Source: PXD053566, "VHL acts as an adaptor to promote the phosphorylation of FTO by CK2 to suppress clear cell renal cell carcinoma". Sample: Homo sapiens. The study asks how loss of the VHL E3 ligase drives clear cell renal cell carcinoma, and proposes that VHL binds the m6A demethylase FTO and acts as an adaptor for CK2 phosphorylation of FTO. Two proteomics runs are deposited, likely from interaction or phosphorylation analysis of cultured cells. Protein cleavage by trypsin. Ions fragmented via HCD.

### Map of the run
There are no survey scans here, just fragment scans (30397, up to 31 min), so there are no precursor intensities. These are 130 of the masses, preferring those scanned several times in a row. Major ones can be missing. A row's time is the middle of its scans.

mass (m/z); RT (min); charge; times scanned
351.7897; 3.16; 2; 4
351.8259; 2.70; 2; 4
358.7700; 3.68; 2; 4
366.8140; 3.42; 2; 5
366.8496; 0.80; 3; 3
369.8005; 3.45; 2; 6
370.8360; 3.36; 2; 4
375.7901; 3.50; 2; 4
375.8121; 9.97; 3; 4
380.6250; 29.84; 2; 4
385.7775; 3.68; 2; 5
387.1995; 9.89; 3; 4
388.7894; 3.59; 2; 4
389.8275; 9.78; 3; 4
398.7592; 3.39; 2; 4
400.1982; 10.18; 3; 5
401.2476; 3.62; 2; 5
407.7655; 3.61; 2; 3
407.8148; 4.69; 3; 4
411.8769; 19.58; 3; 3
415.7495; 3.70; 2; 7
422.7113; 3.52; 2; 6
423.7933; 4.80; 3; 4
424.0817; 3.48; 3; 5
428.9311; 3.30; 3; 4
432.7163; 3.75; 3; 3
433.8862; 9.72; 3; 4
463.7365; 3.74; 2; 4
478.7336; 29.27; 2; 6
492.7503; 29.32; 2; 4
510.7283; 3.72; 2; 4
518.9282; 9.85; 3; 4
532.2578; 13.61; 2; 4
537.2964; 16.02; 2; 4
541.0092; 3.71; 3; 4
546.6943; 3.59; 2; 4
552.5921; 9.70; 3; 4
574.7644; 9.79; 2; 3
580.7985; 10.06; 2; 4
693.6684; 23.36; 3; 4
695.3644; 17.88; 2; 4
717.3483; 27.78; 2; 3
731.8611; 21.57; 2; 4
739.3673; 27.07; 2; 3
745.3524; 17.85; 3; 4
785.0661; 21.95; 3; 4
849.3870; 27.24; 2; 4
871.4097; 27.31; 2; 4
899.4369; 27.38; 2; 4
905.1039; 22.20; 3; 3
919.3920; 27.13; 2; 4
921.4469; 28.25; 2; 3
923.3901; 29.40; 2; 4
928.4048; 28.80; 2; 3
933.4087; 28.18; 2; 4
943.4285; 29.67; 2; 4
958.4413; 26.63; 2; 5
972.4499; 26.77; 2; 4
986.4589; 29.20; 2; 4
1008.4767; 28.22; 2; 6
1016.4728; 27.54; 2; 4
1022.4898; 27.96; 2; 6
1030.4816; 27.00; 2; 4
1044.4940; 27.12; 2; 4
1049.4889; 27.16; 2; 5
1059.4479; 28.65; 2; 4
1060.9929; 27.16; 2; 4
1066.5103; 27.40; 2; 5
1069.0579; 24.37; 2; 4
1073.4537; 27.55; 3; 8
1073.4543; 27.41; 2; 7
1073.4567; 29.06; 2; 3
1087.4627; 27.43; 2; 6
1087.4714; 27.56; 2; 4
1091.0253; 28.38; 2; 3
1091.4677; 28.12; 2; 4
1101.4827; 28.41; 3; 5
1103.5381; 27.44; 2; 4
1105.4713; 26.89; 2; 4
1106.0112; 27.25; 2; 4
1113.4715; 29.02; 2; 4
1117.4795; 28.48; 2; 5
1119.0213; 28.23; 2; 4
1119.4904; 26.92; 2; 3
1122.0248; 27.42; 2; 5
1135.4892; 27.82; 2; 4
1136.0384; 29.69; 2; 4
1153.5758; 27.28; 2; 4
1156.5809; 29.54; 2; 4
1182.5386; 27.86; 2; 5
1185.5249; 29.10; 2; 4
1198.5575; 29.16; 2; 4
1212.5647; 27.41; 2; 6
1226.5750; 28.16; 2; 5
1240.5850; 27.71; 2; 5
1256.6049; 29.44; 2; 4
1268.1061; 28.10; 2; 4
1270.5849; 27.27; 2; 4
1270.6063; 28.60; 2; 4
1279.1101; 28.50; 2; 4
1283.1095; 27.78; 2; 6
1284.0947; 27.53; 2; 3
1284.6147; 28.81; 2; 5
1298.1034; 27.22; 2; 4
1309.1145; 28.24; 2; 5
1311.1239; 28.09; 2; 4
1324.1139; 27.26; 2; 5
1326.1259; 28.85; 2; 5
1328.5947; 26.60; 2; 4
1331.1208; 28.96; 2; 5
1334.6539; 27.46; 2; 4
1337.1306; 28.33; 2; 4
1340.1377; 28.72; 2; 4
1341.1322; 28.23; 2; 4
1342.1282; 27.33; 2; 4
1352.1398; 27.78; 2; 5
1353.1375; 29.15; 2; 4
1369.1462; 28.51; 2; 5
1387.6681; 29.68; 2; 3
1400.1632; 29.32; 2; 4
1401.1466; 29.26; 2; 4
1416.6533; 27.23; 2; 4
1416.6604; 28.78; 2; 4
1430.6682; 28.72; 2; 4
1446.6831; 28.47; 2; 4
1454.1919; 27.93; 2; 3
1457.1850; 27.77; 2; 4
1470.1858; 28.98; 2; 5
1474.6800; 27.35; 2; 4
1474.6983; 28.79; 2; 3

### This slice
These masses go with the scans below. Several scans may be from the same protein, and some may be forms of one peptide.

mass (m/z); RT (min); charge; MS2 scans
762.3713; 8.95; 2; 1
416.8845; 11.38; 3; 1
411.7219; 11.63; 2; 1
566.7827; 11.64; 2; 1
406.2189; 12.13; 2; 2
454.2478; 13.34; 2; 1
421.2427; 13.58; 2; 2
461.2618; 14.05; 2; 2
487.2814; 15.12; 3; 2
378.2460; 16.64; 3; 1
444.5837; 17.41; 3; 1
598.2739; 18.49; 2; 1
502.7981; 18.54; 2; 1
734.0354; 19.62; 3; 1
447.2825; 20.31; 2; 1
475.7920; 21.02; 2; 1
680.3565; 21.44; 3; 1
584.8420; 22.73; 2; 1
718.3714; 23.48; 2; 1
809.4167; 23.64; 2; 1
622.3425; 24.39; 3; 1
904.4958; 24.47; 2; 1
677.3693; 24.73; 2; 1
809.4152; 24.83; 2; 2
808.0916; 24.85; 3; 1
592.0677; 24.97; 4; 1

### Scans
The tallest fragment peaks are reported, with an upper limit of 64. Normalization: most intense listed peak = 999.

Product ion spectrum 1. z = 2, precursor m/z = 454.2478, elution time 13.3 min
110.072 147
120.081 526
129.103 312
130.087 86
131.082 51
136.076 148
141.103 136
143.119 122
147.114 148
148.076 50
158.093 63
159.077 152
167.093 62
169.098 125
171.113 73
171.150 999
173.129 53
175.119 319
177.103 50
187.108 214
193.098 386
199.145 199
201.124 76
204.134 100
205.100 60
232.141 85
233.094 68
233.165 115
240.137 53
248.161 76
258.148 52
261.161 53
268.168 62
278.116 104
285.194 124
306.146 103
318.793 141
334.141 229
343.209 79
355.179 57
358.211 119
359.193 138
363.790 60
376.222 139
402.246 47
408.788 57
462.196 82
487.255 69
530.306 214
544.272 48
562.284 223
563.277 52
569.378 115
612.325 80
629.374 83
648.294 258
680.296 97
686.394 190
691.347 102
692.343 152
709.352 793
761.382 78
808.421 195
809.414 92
Peptide call: VVFE[Carbamidomethyl]QTK (0.90)
Source protein: Triosephosphate isomerase (TPI1, P60174)
Peaks accounted for:
imm F: 120.081
y1-H2O: 129.103
y1-NH3: 130.087
y1: 147.114
a2: 171.150
b2: 199.145
y2: 248.161
internal FE[Carbamidomethyl]-CO: 306.146
internal FE[Carbamidomethyl]: 334.141
y5^2+: 355.179
y3-H2O: 358.211
y3-NH3: 359.193
y3: 376.222
internal FE[Carbamidomethyl]Q: 462.196
y4-H2O: 544.272
y4: 562.284
y5-H2O: 691.347
y5: 709.352
b6: 761.382
y6: 808.421

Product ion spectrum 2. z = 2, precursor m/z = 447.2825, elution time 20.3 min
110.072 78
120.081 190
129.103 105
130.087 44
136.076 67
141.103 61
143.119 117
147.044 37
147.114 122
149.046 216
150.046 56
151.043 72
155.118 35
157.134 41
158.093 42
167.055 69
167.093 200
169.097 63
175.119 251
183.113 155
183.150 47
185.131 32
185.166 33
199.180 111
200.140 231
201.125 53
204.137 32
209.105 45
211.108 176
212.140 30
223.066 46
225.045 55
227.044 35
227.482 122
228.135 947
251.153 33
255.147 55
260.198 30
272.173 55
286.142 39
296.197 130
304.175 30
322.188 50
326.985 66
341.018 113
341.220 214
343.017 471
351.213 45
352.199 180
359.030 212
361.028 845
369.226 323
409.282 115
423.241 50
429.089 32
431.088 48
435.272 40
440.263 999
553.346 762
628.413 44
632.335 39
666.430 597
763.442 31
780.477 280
Peptide call: INLIAPPR (0.99)
Source protein: Eukaryotic translation initiation factor 2 subunit 1 (EIF2S1, P05198)
Peaks accounted for:
internal AP-CO: 141.103
internal IA-CO: 157.134
y1-NH3: 158.093
internal AP: 169.097
y1: 175.119
internal IA: 185.131
a2: 200.140
b2-NH3: 211.108
b2: 228.135
y2-NH3: 255.147
y2: 272.173
b3: 341.220
y3-H2O: 351.213
y3-NH3: 352.199
y3: 369.226
y4: 440.263
y5: 553.346
y6: 666.430
y7-NH3: 763.442
y7: 780.477

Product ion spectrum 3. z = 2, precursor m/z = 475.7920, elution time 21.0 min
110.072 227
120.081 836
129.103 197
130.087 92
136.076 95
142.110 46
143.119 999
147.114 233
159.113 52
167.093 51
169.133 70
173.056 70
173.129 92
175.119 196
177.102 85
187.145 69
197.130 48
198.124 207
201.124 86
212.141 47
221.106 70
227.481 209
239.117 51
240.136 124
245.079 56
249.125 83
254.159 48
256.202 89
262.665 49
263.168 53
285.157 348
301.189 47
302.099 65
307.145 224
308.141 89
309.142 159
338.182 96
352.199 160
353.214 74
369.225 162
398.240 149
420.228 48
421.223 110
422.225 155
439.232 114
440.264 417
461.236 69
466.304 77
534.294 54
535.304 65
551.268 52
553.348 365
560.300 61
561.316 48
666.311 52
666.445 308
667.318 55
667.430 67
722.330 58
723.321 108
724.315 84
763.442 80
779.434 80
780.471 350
Compared with scan 2, this peptide measures about 57.02 Da heavier. The peaks in common include that scan's y1, y3, y4, y5 and y7. Shifted by that mass: that scan's b2 to 285.157, b3 to 398.240.
Peptide call: [Carbamidomethyl]-INLIAPPR (0.90)
Source protein: Eukaryotic translation initiation factor 2 subunit 1 (EIF2S1, P05198)
Peaks accounted for:
a1: 143.119
y1: 175.119
y2-H2O: 254.159
b2: 285.157
y3-NH3: 352.199
y3: 369.225
b3: 398.240
y4: 440.264
y5: 553.348
y7-NH3: 763.442
y7: 780.471

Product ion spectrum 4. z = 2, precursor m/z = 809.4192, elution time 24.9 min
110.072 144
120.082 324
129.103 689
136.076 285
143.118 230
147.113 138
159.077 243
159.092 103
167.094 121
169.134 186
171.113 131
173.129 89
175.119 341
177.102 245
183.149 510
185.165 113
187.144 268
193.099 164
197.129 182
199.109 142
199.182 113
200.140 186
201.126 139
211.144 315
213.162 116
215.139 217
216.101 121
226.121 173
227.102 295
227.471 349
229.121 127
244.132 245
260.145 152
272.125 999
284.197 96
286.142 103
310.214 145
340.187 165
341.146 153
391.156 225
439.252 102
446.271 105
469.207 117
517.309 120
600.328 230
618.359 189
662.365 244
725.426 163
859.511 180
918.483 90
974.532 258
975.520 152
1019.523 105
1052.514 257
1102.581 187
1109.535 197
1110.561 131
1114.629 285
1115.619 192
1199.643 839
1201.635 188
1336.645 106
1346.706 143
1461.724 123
Peptide call: [Carbamidomethyl]-VDFPQDQLTALTGR (0.50); alternatively VD[Carbamidomethyl]FPQDQLTALTGR (0.35)
Source protein: Malate dehydrogenase, mitochondrial (MDH2, P40926)
Peaks accounted for (best match):
imm F: 120.082
a1: 129.103
y1: 175.119
a2: 244.132
b2: 272.125
internal PQD: 341.146
y4: 446.271
internal PQDQ: 469.207
y5: 517.309
y11^2+: 600.328
y6: 618.359
y8: 859.511
y9: 974.532
y10: 1102.581
y11: 1199.643
y12: 1346.706
y13: 1461.724

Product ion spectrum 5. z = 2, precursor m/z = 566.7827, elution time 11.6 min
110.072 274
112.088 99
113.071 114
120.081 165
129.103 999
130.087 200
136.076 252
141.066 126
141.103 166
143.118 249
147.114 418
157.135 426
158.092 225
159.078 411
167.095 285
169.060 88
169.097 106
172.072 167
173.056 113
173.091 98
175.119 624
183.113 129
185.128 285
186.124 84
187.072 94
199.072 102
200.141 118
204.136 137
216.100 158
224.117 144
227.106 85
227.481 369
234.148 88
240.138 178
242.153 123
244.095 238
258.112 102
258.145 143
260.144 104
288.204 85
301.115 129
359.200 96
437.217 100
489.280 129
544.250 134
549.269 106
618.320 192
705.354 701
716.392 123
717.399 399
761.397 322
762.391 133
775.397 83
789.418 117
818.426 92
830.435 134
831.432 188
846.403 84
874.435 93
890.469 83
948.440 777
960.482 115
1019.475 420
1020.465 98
Peptide call: LAGE[Carbamidomethyl]SESNLR (0.90)
Source protein: Transitional endoplasmic reticulum ATPase (VCP, P55072)
Peaks accounted for:
imm R-NH3: 112.088
a2: 157.135
y1-NH3: 158.092
y1: 175.119
b2: 185.128
b3: 242.153
y2: 288.204
y4: 489.280
y5: 618.320
y6: 705.354
y8: 948.440
y9: 1019.475

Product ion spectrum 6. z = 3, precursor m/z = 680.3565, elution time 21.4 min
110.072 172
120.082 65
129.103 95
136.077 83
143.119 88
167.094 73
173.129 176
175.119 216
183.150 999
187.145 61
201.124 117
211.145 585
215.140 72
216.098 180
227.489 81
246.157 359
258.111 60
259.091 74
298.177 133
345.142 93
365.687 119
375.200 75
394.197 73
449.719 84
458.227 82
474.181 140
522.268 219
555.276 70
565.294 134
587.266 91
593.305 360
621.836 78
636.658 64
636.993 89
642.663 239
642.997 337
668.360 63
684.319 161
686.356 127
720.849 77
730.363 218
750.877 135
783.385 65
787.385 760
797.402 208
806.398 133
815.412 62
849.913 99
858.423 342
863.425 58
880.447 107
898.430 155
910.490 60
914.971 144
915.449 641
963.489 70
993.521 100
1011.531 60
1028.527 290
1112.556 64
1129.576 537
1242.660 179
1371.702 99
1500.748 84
Peptide call: IPLSQEEITLQGHAFEAR (0.99)
Source protein: Methylcrotonoyl-CoA carboxylase subunit alpha, mitochondrial (MCCC1, Q96RQ3)
Peaks accounted for:
imm H: 110.072
imm F: 120.082
internal LS-CO: 173.129
y1: 175.119
a2: 183.150
internal IT-CO: 187.145
internal LS: 201.124
b2: 211.145
internal IT: 215.140
internal SQ: 216.098
y2: 246.157
internal QE: 258.111
internal EE: 259.091
internal PLS: 298.177
internal SQE: 345.142
y6^2+: 365.687
y3: 375.200
y7^2+: 394.197
y8^2+: 458.227
internal SQEE: 474.181
y4: 522.268
internal PLSQE: 555.276
y10^2+: 565.294
y5: 593.305
y11^2+: 621.836
y17^3+: 642.663
y17^3+ 13C: 642.997
b6: 668.360
internal PLSQEE: 684.319
y12^2+: 686.356
y6: 730.363
y13^2+: 750.877
y7: 787.385
b7: 797.402
y14-NH3^2+: 806.398
y15-NH3^2+: 849.913
y15^2+: 858.423
b8: 910.490
y16^2+: 914.971
y8: 915.449
y17^2+: 963.489
b9-H2O: 993.521
b9: 1011.531
y9: 1028.527
y10-NH3: 1112.556
y10: 1129.576
y11: 1242.660
y12: 1371.702
y13: 1500.748

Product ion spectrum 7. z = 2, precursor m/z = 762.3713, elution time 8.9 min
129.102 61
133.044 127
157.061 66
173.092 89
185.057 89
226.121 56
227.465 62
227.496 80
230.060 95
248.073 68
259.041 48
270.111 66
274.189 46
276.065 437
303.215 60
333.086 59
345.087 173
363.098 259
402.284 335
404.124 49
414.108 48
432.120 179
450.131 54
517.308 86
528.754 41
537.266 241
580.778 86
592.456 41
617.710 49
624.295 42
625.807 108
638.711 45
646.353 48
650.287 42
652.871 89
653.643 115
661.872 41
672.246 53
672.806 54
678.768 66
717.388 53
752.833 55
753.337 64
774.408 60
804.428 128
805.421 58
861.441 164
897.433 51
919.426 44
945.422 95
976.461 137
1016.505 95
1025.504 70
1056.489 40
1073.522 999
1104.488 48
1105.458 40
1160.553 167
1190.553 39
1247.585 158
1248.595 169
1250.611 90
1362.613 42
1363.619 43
Peptide call: TATPQQAQEVH[Carbamidomethyl]EK (0.20); alternatively TATPQQAQE[Carbamidomethyl]VHEK (0.10); alternatively TATPQQAQEVHE[Carbamidomethyl]K (0.05)
Source protein: Triosephosphate isomerase (TPI1, P60174), if the peptide is right
Peaks accounted for (best match):
y1-H2O: 129.102
b2: 173.092
y10^2+: 625.807
y7: 897.433
y8: 1025.504
b11: 1248.595
y10: 1250.611

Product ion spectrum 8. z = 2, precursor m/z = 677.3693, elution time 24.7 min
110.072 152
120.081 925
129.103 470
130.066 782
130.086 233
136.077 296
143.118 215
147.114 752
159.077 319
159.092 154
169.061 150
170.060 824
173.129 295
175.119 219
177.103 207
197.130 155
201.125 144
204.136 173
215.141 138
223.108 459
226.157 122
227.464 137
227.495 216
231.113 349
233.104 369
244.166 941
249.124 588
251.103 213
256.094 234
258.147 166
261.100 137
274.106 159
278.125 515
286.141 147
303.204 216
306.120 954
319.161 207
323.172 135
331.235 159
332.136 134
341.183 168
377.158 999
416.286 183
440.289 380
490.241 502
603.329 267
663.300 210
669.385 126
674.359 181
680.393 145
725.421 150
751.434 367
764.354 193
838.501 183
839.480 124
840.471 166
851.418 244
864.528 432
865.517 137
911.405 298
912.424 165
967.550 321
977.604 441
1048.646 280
Peptide call: EGSIEID[Carbamidomethyl]IPVPK (0.75)
Source protein: Methylcrotonoyl-CoA carboxylase subunit alpha, mitochondrial (MCCC1, Q96RQ3), if the peptide is right
Peaks accounted for:
y1-H2O: 129.103
y1-NH3: 130.086
y1: 147.114
a2: 159.077
b2-H2O: 169.061
y2-H2O: 226.157
y2: 244.166
b3-H2O: 256.094
b3: 274.106
y4: 440.289
y6: 725.421
y7: 838.501
y8: 967.550

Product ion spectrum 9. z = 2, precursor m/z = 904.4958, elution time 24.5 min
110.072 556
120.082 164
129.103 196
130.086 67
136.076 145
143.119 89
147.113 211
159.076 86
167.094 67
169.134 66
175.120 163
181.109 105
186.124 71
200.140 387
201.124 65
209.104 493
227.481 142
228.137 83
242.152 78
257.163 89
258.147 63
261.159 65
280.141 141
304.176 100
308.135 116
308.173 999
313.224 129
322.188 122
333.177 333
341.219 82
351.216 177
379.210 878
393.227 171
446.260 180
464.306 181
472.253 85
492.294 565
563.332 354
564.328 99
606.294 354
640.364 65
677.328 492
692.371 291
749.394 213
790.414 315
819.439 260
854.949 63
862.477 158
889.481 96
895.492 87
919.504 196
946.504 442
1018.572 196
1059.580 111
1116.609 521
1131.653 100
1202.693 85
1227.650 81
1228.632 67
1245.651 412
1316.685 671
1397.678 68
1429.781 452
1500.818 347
Peptide call: VAHALAEGLGVIAC[Carbamidomethyl]IGEK (0.99)
Source protein: Triosephosphate isomerase (TPI1, P60174)
Peaks accounted for:
imm H: 110.072
y1-H2O: 129.103
y1-NH3: 130.086
a2: 143.119
y1: 147.113
internal AH-CO: 181.109
internal AH: 209.104
y2-H2O: 258.147
internal AHA: 280.141
b3: 308.173
internal HAL: 322.188
y3: 333.177
internal GVIA: 341.219
a4: 351.216
b4: 379.210
internal AHAL: 393.227
y4: 446.260
b5: 492.294
b6: 563.332
y5: 606.294
y6: 677.328
b7: 692.371
b8: 749.394
y7: 790.414
y16^2+: 819.439
y17^2+: 854.949
b9: 862.477
y8: 889.481
parent-H2O^2+: 895.492
b10: 919.504
y9: 946.504
b11: 1018.572
y10: 1059.580
y11: 1116.609
b12: 1131.653
b13: 1202.693
y12-H2O: 1227.650
y12-NH3: 1228.632
y12: 1245.651
y13: 1316.685
y14: 1429.781
y15: 1500.818

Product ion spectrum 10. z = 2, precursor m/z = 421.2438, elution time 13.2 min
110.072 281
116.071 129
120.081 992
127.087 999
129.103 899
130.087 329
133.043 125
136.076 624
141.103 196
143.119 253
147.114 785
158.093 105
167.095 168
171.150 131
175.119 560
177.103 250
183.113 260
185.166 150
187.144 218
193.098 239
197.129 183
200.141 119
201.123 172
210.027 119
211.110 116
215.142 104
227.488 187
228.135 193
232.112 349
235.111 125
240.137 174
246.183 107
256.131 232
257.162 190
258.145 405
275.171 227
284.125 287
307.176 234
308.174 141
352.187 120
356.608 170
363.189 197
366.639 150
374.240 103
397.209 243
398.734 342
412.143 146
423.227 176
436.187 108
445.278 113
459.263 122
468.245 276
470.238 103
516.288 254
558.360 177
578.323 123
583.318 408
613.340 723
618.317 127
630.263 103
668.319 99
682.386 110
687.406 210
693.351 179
Peptide call: [Carbamidomethyl]-PELAVQK (0.85)
Source protein: 26S proteasome non-ATPase regulatory subunit 7 (PSMD7, P51665)
Peaks accounted for:
a1: 127.087
y1-H2O: 129.103
y1-NH3: 130.087
y1: 147.114
a2: 256.131
y2-H2O: 257.162
y2-NH3: 258.145
y2: 275.171
b2: 284.125
y3: 374.240
b3: 397.209
y4: 445.278
b4: 468.245
y5: 558.360
y6: 687.406

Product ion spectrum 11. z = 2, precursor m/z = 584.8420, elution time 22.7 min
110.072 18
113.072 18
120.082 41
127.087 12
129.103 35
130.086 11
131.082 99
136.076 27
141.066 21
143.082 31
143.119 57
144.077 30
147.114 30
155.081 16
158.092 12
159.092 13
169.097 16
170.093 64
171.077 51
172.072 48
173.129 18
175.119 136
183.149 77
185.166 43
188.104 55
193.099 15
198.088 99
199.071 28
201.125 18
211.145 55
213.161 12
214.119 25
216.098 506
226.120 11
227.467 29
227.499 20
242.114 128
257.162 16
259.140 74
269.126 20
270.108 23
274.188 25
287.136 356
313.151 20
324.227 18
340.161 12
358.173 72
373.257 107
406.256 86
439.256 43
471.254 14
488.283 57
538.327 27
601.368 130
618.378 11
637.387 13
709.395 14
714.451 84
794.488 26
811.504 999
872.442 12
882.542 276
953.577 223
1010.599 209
Peptide call: [Carbamidomethyl]-TGAAPIIDVVR (0.80)
Source protein: Large ribosomal subunit protein uL15 (RPL27A, P46776), if the peptide is right
Peaks accounted for:
a1: 131.082
internal AA: 143.082
y1-NH3: 158.092
internal AP: 169.097
y1: 175.119
internal PI-CO: 183.149
a2: 188.104
b2-H2O: 198.088
internal PI: 211.145
b2: 216.098
y2-NH3: 257.162
a3: 259.140
b3-H2O: 269.126
y2: 274.188
b3: 287.136
internal PII: 324.227
b4-H2O: 340.161
b4: 358.173
y3: 373.257
y7^2+: 406.256
internal PIID: 439.256
y4-NH3: 471.254
y4: 488.283
internal PIIDV: 538.327
y5: 601.368
y6: 714.451
y7: 811.504
y8: 882.542
y9: 953.577
y10: 1010.599

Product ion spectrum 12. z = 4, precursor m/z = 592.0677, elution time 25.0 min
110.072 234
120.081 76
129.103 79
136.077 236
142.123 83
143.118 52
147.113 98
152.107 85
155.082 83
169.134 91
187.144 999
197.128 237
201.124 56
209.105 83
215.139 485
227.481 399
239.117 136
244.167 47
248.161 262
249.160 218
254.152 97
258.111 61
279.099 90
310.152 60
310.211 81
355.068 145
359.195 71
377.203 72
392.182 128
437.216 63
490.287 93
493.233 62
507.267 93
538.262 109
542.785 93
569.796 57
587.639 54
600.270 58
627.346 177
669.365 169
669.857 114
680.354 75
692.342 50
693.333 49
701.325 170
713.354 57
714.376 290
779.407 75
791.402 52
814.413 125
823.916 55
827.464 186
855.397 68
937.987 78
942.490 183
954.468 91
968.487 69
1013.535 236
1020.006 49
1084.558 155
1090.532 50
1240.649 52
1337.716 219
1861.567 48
Peptide call: LTLYDIAHTPGVAADLSHIETK (0.99)
Source protein: Malate dehydrogenase, mitochondrial (MDH2, P40926)
Peaks accounted for:
imm H: 110.072
y1-H2O: 129.103
imm Y: 136.077
y1: 147.113
internal PG: 155.082
a2: 187.144
b2-H2O: 197.128
internal LS: 201.124
internal AH: 209.105
b2: 215.139
y2: 248.161
internal PGV: 254.152
internal AAD: 258.111
internal YD: 279.099
internal AHT: 310.152
b3-H2O: 310.211
y3-H2O: 359.195
y3: 377.203
internal LYD: 392.182
internal DIAH: 437.216
y4: 490.287
internal TLYD: 493.233
y9^2+: 507.267
y10^2+: 542.785
y5: 627.346
y13^2+: 669.365
y6: 714.376
y15-H2O^2+: 779.407
y7: 827.464
y18^2+: 937.987
y8: 942.490
y9: 1013.535
y10: 1084.558
y12: 1240.649
y13: 1337.716

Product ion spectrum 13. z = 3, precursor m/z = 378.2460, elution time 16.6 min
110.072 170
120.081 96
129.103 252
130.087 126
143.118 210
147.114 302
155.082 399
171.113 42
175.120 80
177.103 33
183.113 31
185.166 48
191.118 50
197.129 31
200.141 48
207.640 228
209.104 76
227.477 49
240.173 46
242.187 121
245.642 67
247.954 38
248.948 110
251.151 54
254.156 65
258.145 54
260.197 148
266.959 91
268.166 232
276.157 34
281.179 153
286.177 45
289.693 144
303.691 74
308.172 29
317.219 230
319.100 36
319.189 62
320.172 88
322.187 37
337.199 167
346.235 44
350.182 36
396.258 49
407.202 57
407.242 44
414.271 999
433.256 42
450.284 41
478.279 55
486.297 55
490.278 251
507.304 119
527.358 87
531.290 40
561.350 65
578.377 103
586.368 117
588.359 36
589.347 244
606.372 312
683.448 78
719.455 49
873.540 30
Peptide call: not identified

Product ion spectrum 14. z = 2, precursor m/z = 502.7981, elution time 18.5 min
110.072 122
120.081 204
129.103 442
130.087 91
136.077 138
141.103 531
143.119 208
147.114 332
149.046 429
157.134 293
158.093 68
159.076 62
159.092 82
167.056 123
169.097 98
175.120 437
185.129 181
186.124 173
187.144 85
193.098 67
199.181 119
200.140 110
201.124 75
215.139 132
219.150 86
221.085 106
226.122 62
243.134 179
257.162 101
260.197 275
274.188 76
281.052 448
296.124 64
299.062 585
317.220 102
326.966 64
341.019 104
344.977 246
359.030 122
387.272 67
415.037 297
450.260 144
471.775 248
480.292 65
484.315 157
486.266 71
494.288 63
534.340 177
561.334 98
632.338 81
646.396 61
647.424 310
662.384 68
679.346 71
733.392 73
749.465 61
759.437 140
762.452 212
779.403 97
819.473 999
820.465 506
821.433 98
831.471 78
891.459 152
Peptide call: [Carbamidomethyl]-KGDIFLVR (0.70); alternatively K[Carbamidomethyl]GDIFLVR (0.05)
Source protein: Transitional endoplasmic reticulum ATPase (VCP, P55072), if the peptide is right
Peaks accounted for (best match):
imm F: 120.081
y1-NH3: 158.093
y1: 175.120
b1: 186.124
b2-NH3: 226.122
y2-NH3: 257.162
y2: 274.188
y3: 387.272
parent-NH3^2+: 494.288
y4: 534.340
y5: 647.424
y6: 762.452
y7: 819.473

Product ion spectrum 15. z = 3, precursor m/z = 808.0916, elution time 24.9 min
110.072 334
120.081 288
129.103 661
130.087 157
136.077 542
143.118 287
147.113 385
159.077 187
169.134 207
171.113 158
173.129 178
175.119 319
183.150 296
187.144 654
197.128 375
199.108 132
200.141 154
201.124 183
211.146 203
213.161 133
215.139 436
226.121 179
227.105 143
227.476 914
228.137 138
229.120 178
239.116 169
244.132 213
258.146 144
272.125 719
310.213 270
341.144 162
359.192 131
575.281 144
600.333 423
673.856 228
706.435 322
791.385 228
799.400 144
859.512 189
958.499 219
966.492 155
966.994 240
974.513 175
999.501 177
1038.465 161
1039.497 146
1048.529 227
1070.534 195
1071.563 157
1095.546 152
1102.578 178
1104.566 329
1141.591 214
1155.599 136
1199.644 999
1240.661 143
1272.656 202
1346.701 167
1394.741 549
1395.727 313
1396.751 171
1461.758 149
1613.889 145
Peptide call: LTLYDIAHTPGVAAD[Carbamidomethyl]LSHIETK (0.20); alternatively LTLYDIAHTPGVAADLSH[Carbamidomethyl]IETK (0.20)
Source protein: Malate dehydrogenase, mitochondrial (MDH2, P40926), if the peptide is right
Peaks accounted for (best match):
imm H: 110.072
y1-H2O: 129.103
y1-NH3: 130.087
imm Y: 136.077
y1: 147.113
a2: 187.144
b2-H2O: 197.128
b2: 215.139
b3-H2O: 310.213
y3-H2O: 359.192
y18^2+: 966.492
b18^2+: 966.994
y8: 999.501
y19-NH3^2+: 1039.497
y9: 1070.534
y20-H2O^2+: 1095.546
y20^2+: 1104.566
y10: 1141.591
y11: 1240.661
y13: 1394.741

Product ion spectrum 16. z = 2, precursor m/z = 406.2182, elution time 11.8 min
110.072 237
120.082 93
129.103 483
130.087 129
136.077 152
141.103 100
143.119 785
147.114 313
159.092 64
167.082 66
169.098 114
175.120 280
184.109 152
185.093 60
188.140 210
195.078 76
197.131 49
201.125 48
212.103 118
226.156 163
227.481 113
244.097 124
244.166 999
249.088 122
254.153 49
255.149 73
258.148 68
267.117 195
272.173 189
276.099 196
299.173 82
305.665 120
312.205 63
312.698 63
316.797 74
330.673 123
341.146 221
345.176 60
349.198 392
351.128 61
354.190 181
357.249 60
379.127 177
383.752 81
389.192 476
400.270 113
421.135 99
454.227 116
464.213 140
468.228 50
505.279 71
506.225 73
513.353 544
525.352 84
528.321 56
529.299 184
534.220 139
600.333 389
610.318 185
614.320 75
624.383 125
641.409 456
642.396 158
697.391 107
Peptide call: NPAD[Carbamidomethyl]LPK (0.90)
Source protein: Elongation factor 2 (EEF2, P13639)
Peaks accounted for:
y1-H2O: 129.103
y1-NH3: 130.087
y1: 147.114
a2: 184.109
b2-NH3: 195.078
b2: 212.103
y2-H2O: 226.156
y2: 244.166
a3: 255.149
internal PAD[Carbamidomethyl]: 341.146
y6^2+: 349.198
y3: 357.249
internal PAD[Carbamidomethyl]L: 454.227
y4: 529.299
y5: 600.333
y6: 697.391

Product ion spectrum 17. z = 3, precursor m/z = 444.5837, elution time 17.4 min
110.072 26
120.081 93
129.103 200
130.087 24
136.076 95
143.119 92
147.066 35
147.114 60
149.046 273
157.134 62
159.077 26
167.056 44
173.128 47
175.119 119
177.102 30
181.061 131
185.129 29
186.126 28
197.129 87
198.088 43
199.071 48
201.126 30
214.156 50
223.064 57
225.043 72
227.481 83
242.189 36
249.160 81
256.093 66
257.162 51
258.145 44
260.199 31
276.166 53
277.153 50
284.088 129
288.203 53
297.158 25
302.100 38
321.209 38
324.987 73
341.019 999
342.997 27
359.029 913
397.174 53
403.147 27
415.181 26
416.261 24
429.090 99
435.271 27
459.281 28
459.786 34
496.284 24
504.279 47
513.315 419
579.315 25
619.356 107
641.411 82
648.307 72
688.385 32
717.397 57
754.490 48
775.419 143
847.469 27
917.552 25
Peptide call: ED[Carbamidomethyl]LYLKPIQR (0.50); alternatively E[Carbamidomethyl]DLYLKPIQR (0.20)
Source protein: Elongation factor 2 (EEF2, P13639), if the peptide is right
Peaks accounted for (best match):
imm Y: 136.076
y1: 175.119
y4^2+: 257.162
b2-H2O: 284.088
b2: 302.100
y5^2+: 321.209
b3-H2O: 397.174
b3: 415.181
y3: 416.261
y7^2+: 459.281
y4-NH3: 496.284
y4: 513.315
b9^2+: 579.315
y5: 641.411
y6: 754.490
y7: 917.552

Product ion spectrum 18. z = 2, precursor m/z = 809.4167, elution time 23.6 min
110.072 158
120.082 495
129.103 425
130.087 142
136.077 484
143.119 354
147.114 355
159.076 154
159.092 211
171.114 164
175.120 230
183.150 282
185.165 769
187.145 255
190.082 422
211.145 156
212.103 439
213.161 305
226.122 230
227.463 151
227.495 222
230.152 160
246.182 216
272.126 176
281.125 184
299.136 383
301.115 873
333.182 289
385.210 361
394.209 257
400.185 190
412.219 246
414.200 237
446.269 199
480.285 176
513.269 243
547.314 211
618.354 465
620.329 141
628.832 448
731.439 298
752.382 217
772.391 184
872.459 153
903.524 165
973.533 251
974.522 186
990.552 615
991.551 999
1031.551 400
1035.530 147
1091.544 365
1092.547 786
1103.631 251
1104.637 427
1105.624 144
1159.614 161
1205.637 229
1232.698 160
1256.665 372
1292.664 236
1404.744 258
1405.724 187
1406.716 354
Peptide call: VDFPQD[Carbamidomethyl]QLTALTGR (0.70)
Source protein: Malate dehydrogenase, mitochondrial (MDH2, P40926), if the peptide is right
Peaks accounted for:
imm F: 120.082
y1: 175.120
y3: 333.182
y4: 446.269
y6: 618.354
y11-NH3^2+: 620.329
y11^2+: 628.832
y7: 731.439
y9: 1031.551
y10: 1159.614
y11: 1256.665

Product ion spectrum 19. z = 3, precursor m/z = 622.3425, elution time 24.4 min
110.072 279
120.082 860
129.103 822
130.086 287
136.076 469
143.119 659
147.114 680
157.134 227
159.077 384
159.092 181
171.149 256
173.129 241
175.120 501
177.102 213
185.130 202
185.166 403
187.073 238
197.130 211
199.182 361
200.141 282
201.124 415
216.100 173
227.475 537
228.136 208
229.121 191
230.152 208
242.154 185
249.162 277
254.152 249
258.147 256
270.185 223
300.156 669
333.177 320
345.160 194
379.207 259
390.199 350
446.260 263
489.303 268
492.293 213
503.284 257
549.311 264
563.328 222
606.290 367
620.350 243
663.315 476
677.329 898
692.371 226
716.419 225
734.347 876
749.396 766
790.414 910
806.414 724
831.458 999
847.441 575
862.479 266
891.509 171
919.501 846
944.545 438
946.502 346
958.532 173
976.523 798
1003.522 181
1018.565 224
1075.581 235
Compared with scan 9, this peptide measures about 57.03 Da heavier. Recurring here: scan 9's b5, b6, b7, b8, b9, b10, b11 and y1. Shifted by that mass: that scan's y3 to 390.199, y4 to 503.284, y5 to 663.315, y6 to 734.347, y7 to 847.441.
Peptide call: VAHALAEGLGVIAC[Carbamidomethyl]IGE[Carbamidomethyl]K (0.80)
Source protein: Triosephosphate isomerase (TPI1, P60174), if the peptide is right
Peaks accounted for:
imm H: 110.072
y1-H2O: 129.103
y1-NH3: 130.086
a2: 143.119
y1: 147.114
internal GLG: 228.136
internal EGL: 300.156
y2: 333.177
internal IAC[Carbamidomethyl]: 345.160
b4: 379.207
y3: 390.199
b5: 492.293
y4: 503.284
b6: 563.328
y5: 663.315
b7: 692.371
y6: 734.347
b8: 749.396
y7: 847.441
b9: 862.479
a10: 891.509
b10: 919.501
y8: 946.502
y9: 1003.522
b11: 1018.565

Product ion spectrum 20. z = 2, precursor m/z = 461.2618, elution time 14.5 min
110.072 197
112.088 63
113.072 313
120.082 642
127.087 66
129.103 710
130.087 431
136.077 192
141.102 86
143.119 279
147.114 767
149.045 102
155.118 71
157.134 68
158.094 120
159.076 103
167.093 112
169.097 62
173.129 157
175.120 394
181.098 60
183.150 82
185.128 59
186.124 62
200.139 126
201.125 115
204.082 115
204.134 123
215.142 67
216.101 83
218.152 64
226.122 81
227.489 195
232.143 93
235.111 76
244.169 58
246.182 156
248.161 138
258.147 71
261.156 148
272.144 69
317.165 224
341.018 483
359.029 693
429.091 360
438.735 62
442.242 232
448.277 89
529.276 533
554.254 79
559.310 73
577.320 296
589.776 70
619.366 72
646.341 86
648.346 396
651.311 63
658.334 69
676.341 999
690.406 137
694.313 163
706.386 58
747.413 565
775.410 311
Peptide call: RID[Carbamidomethyl]SFVK (0.20); alternatively [Carbamidomethyl]-RIDSFVK (0.10)
Source protein: Inactive rhomboid protein 1 (RHBDF1, Q96CC6), if the peptide is right
Peaks accounted for (best match):
imm R-NH3: 112.088
imm F: 120.082
y1-H2O: 129.103
y1-NH3: 130.087
y1: 147.114
y2: 246.182
b3: 442.242
b4: 529.276
a5: 648.346
b5-H2O: 658.334
b5: 676.341
y6-H2O: 747.413
b6: 775.410

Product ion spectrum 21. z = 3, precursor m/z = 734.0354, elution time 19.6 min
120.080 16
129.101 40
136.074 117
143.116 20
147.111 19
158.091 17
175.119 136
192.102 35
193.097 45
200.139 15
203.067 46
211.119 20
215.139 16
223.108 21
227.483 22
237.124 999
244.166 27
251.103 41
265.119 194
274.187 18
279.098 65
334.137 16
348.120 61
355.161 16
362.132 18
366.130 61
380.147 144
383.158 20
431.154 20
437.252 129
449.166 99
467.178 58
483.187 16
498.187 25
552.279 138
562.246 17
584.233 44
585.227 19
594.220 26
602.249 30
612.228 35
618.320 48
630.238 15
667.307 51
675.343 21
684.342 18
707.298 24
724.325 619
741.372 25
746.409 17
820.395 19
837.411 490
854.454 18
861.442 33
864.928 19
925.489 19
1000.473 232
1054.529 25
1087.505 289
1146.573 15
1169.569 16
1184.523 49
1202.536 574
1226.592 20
Peptide call: ARPFPDGLAED[Carbamidomethyl]IDKGEVSAR (0.70)
Source protein: Elongation factor 2 (EEF2, P13639), if the peptide is right
Peaks accounted for:
imm F: 120.080
y1-NH3: 158.091
y1: 175.119
b2-NH3: 211.119
y6: 618.320
b6-NH3: 667.307
b6: 684.342
b7: 741.372
y7: 746.409
b15^2+: 820.395
b8-NH3: 837.411
b8: 854.454
y8: 861.442
y16^2+: 864.928
b9: 925.489
b10: 1054.529
y10: 1146.573
b11: 1226.592

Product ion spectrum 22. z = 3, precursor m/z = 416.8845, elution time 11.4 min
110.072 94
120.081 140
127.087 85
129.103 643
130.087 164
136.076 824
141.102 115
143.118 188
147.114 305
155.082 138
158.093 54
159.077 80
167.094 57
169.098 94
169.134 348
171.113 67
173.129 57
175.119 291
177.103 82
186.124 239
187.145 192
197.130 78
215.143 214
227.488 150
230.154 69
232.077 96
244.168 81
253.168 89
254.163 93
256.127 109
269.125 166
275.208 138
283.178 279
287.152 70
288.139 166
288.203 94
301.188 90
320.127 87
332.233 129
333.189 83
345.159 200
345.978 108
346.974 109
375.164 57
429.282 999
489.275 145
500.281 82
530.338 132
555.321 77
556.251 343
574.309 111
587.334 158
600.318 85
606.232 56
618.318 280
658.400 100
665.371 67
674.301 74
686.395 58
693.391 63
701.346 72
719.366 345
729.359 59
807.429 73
Peptide call: [Carbamyl]-IMGPNYTPGKK (0.85)
Source protein: Elongation factor 2 (EEF2, P13639)
Peaks accounted for:
internal GP-CO: 127.087
a1: 129.103
y1-NH3: 130.087
imm Y: 136.076
y1: 147.114
internal GP: 155.082
internal GK: 186.124
y4^2+: 215.143
internal TPG: 256.127
internal GPN: 269.125
y2: 275.208
internal PGK: 283.178
b2: 288.139
y3: 332.233
b3: 345.159
internal PNY: 375.164
y4: 429.282
y5: 530.338
b5: 556.251
y6: 693.391
y7: 807.429

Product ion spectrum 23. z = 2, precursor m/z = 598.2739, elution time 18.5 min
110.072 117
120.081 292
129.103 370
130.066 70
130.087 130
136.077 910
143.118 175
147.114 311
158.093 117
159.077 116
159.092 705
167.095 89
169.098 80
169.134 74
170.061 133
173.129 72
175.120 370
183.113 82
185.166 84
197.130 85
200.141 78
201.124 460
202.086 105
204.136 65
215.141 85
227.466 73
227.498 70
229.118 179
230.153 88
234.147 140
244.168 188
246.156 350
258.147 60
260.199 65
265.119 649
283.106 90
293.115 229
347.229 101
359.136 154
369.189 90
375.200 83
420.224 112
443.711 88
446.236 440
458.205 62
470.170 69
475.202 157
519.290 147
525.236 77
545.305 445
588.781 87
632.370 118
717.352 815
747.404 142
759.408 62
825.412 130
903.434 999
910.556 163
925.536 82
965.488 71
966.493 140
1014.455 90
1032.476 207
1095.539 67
Peptide call: YEWD[Carbamidomethyl]VAEAR (0.90)
Source protein: Elongation factor 2 (EEF2, P13639)
Peaks accounted for:
imm Y: 136.077
y1-NH3: 158.093
imm W: 159.092
y1: 175.120
y2: 246.156
a2: 265.119
b2: 293.115
internal WD[Carbamidomethyl]: 359.136
y3: 375.200
y7-NH3^2+: 443.711
y4: 446.236
internal WD[Carbamidomethyl]V: 458.205
y5: 545.305
y6: 717.352
y7: 903.434
y8: 1032.476

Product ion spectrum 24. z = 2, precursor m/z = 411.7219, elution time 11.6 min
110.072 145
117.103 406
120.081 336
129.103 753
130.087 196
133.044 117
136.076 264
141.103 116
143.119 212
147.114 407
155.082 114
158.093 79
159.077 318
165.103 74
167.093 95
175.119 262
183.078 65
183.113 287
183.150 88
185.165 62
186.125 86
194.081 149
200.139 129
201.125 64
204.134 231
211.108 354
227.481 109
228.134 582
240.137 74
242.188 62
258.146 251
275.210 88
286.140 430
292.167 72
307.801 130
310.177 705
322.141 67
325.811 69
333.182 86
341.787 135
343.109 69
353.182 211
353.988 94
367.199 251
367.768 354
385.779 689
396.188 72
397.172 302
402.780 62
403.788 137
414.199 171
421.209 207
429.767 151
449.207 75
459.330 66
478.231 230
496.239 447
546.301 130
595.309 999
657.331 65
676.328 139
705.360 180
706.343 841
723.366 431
Peptide call: QVVSFDK (0.35); alternatively VQVSFDK (0.30)
Source protein: T-box transcription factor TBX15 (TBX15, Q96SF7), if the peptide is right
Peaks accounted for (best match):
imm F: 120.081
y1-H2O: 129.103
y1-NH3: 130.087
y1: 147.114
a2: 200.139
b2-NH3: 211.108
b2: 228.134
b3-NH3: 310.177
y4-H2O: 478.231
y4: 496.239
y5: 595.309
b6: 676.328

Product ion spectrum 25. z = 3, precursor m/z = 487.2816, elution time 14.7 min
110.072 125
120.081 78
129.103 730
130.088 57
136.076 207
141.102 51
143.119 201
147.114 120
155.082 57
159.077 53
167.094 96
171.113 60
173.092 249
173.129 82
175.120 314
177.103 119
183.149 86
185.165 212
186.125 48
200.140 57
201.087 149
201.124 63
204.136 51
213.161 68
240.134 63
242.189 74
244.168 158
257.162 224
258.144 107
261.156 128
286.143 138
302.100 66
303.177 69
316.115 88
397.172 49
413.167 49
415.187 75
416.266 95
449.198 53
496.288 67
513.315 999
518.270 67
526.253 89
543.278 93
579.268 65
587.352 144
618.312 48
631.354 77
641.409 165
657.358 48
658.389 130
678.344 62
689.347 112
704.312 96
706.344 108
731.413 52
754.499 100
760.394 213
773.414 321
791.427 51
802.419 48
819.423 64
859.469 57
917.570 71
Peptide call: KED[Carbamidomethyl]LYLKPIQR (0.70)
Source protein: Elongation factor 2 (EEF2, P13639), if the peptide is right
Peaks accounted for:
imm Y: 136.076
y1: 175.120
b2-H2O: 240.134
y4^2+: 257.162
b2: 258.144
y2: 303.177
b3-NH3: 413.167
y3: 416.266
y4-NH3: 496.288
y4: 513.315
b4-NH3: 526.253
b4: 543.278
y5: 641.409
y10-H2O^2+: 657.358
a5: 678.344
b5: 706.344
y6: 754.499
a6: 791.427
b6: 819.423
y7: 917.570

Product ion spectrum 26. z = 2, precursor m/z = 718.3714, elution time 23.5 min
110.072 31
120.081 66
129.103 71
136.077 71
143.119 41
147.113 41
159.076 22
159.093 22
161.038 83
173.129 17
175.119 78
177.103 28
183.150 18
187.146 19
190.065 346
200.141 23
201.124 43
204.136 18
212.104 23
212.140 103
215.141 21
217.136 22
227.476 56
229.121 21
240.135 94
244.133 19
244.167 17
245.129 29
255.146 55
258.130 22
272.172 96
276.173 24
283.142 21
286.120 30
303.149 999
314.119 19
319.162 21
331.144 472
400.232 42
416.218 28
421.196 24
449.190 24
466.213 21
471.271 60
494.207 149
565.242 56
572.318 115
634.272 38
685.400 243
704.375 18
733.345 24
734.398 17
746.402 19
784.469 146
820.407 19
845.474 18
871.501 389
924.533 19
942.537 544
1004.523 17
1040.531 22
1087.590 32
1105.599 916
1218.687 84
Peptide call: [Carbamidomethyl]-C[Carbamidomethyl]LYASVLTAQPR (0.70)
Source protein: Elongation factor 2 (EEF2, P13639), if the peptide is right
Peaks accounted for:
imm Y: 136.077
internal AS: 159.076
y1: 175.119
internal LT-CO: 187.146
a1: 190.065
internal LT: 215.141
y2-NH3: 255.146
y2: 272.172
a2: 303.149
b2: 331.144
y3: 400.232
a3: 466.213
y4: 471.271
b3: 494.207
b4: 565.242
y5: 572.318
b5-H2O: 634.272
y6: 685.400
y7: 784.469
y8: 871.501
y9-H2O: 924.533
y9: 942.537
y10-H2O: 1087.590
y10: 1105.599
y11: 1218.687

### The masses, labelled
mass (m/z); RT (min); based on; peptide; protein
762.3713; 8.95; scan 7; TATPQQAQEVH[Carbamidomethyl]EK (only a guess); TPI1, if the peptide is right
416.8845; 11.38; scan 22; [Carbamyl]-IMGPNYTPGKK; EEF2
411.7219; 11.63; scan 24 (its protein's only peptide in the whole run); QVVSFDK (only a guess); TBX15, if the peptide is right (rests on one peptide)
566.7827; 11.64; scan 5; LAGE[Carbamidomethyl]SESNLR; VCP
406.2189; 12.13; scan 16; NPAD[Carbamidomethyl]LPK; EEF2
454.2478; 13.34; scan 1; VVFE[Carbamidomethyl]QTK; TPI1
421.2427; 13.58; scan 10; [Carbamidomethyl]-PELAVQK; PSMD7
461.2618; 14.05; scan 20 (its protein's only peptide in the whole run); RID[Carbamidomethyl]SFVK (only a guess); RHBDF1, if the peptide is right (rests on one peptide)
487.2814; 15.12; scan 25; KED[Carbamidomethyl]LYLKPIQR (uncertain); EEF2, if the peptide is right
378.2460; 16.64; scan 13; unknown; -
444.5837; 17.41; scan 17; ED[Carbamidomethyl]LYLKPIQR (uncertain); EEF2, if the peptide is right
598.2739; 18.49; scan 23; YEWD[Carbamidomethyl]VAEAR; EEF2
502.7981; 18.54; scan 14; [Carbamidomethyl]-KGDIFLVR (uncertain); VCP, if the peptide is right
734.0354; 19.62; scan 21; ARPFPDGLAED[Carbamidomethyl]IDKGEVSAR (uncertain); EEF2, if the peptide is right
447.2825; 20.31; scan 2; INLIAPPR; EIF2S1
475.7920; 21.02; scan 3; [Carbamidomethyl]-INLIAPPR; EIF2S1
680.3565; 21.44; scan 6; IPLSQEEITLQGHAFEAR; MCCC1
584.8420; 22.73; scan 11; [Carbamidomethyl]-TGAAPIIDVVR (uncertain); RPL27A, if the peptide is right
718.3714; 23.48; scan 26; [Carbamidomethyl]-C[Carbamidomethyl]LYASVLTAQPR (uncertain); EEF2, if the peptide is right
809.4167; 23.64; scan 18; VDFPQD[Carbamidomethyl]QLTALTGR (uncertain); MDH2, if the peptide is right
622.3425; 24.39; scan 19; VAHALAEGLGVIAC[Carbamidomethyl]IGE[Carbamidomethyl]K (uncertain); TPI1, if the peptide is right
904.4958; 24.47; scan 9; VAHALAEGLGVIAC[Carbamidomethyl]IGEK; TPI1
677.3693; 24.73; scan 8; EGSIEID[Carbamidomethyl]IPVPK (uncertain); MCCC1, if the peptide is right
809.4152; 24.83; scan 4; [Carbamidomethyl]-VDFPQDQLTALTGR (site uncertain); MDH2
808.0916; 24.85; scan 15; LTLYDIAHTPGVAAD[Carbamidomethyl]LSHIETK (only a guess); MDH2, if the peptide is right
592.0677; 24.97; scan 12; LTLYDIAHTPGVAADLSHIETK; MDH2

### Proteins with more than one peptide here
- Scans 1 and 9: 2 peptides of Triosephosphate isomerase (TPI1, P60174). These scans cover residues 114-131 and 143-149 of its 249 residues. Scans 7 and 19 may belong here too.
- Scans 4 and 12: 2 peptides of Malate dehydrogenase, mitochondrial (MDH2, P40926). These scans cover residues 53-74 and 216-229 of its 338 residues. Scans 15 and 18 may belong here too.
- Scans 16, 22 and 23: 3 peptides of Elongation factor 2 (EEF2, P13639). These scans cover residues 429-439, 513-519 and 639-647 of its 858 residues. Scans 17, 21, 25 and 26 may belong here too.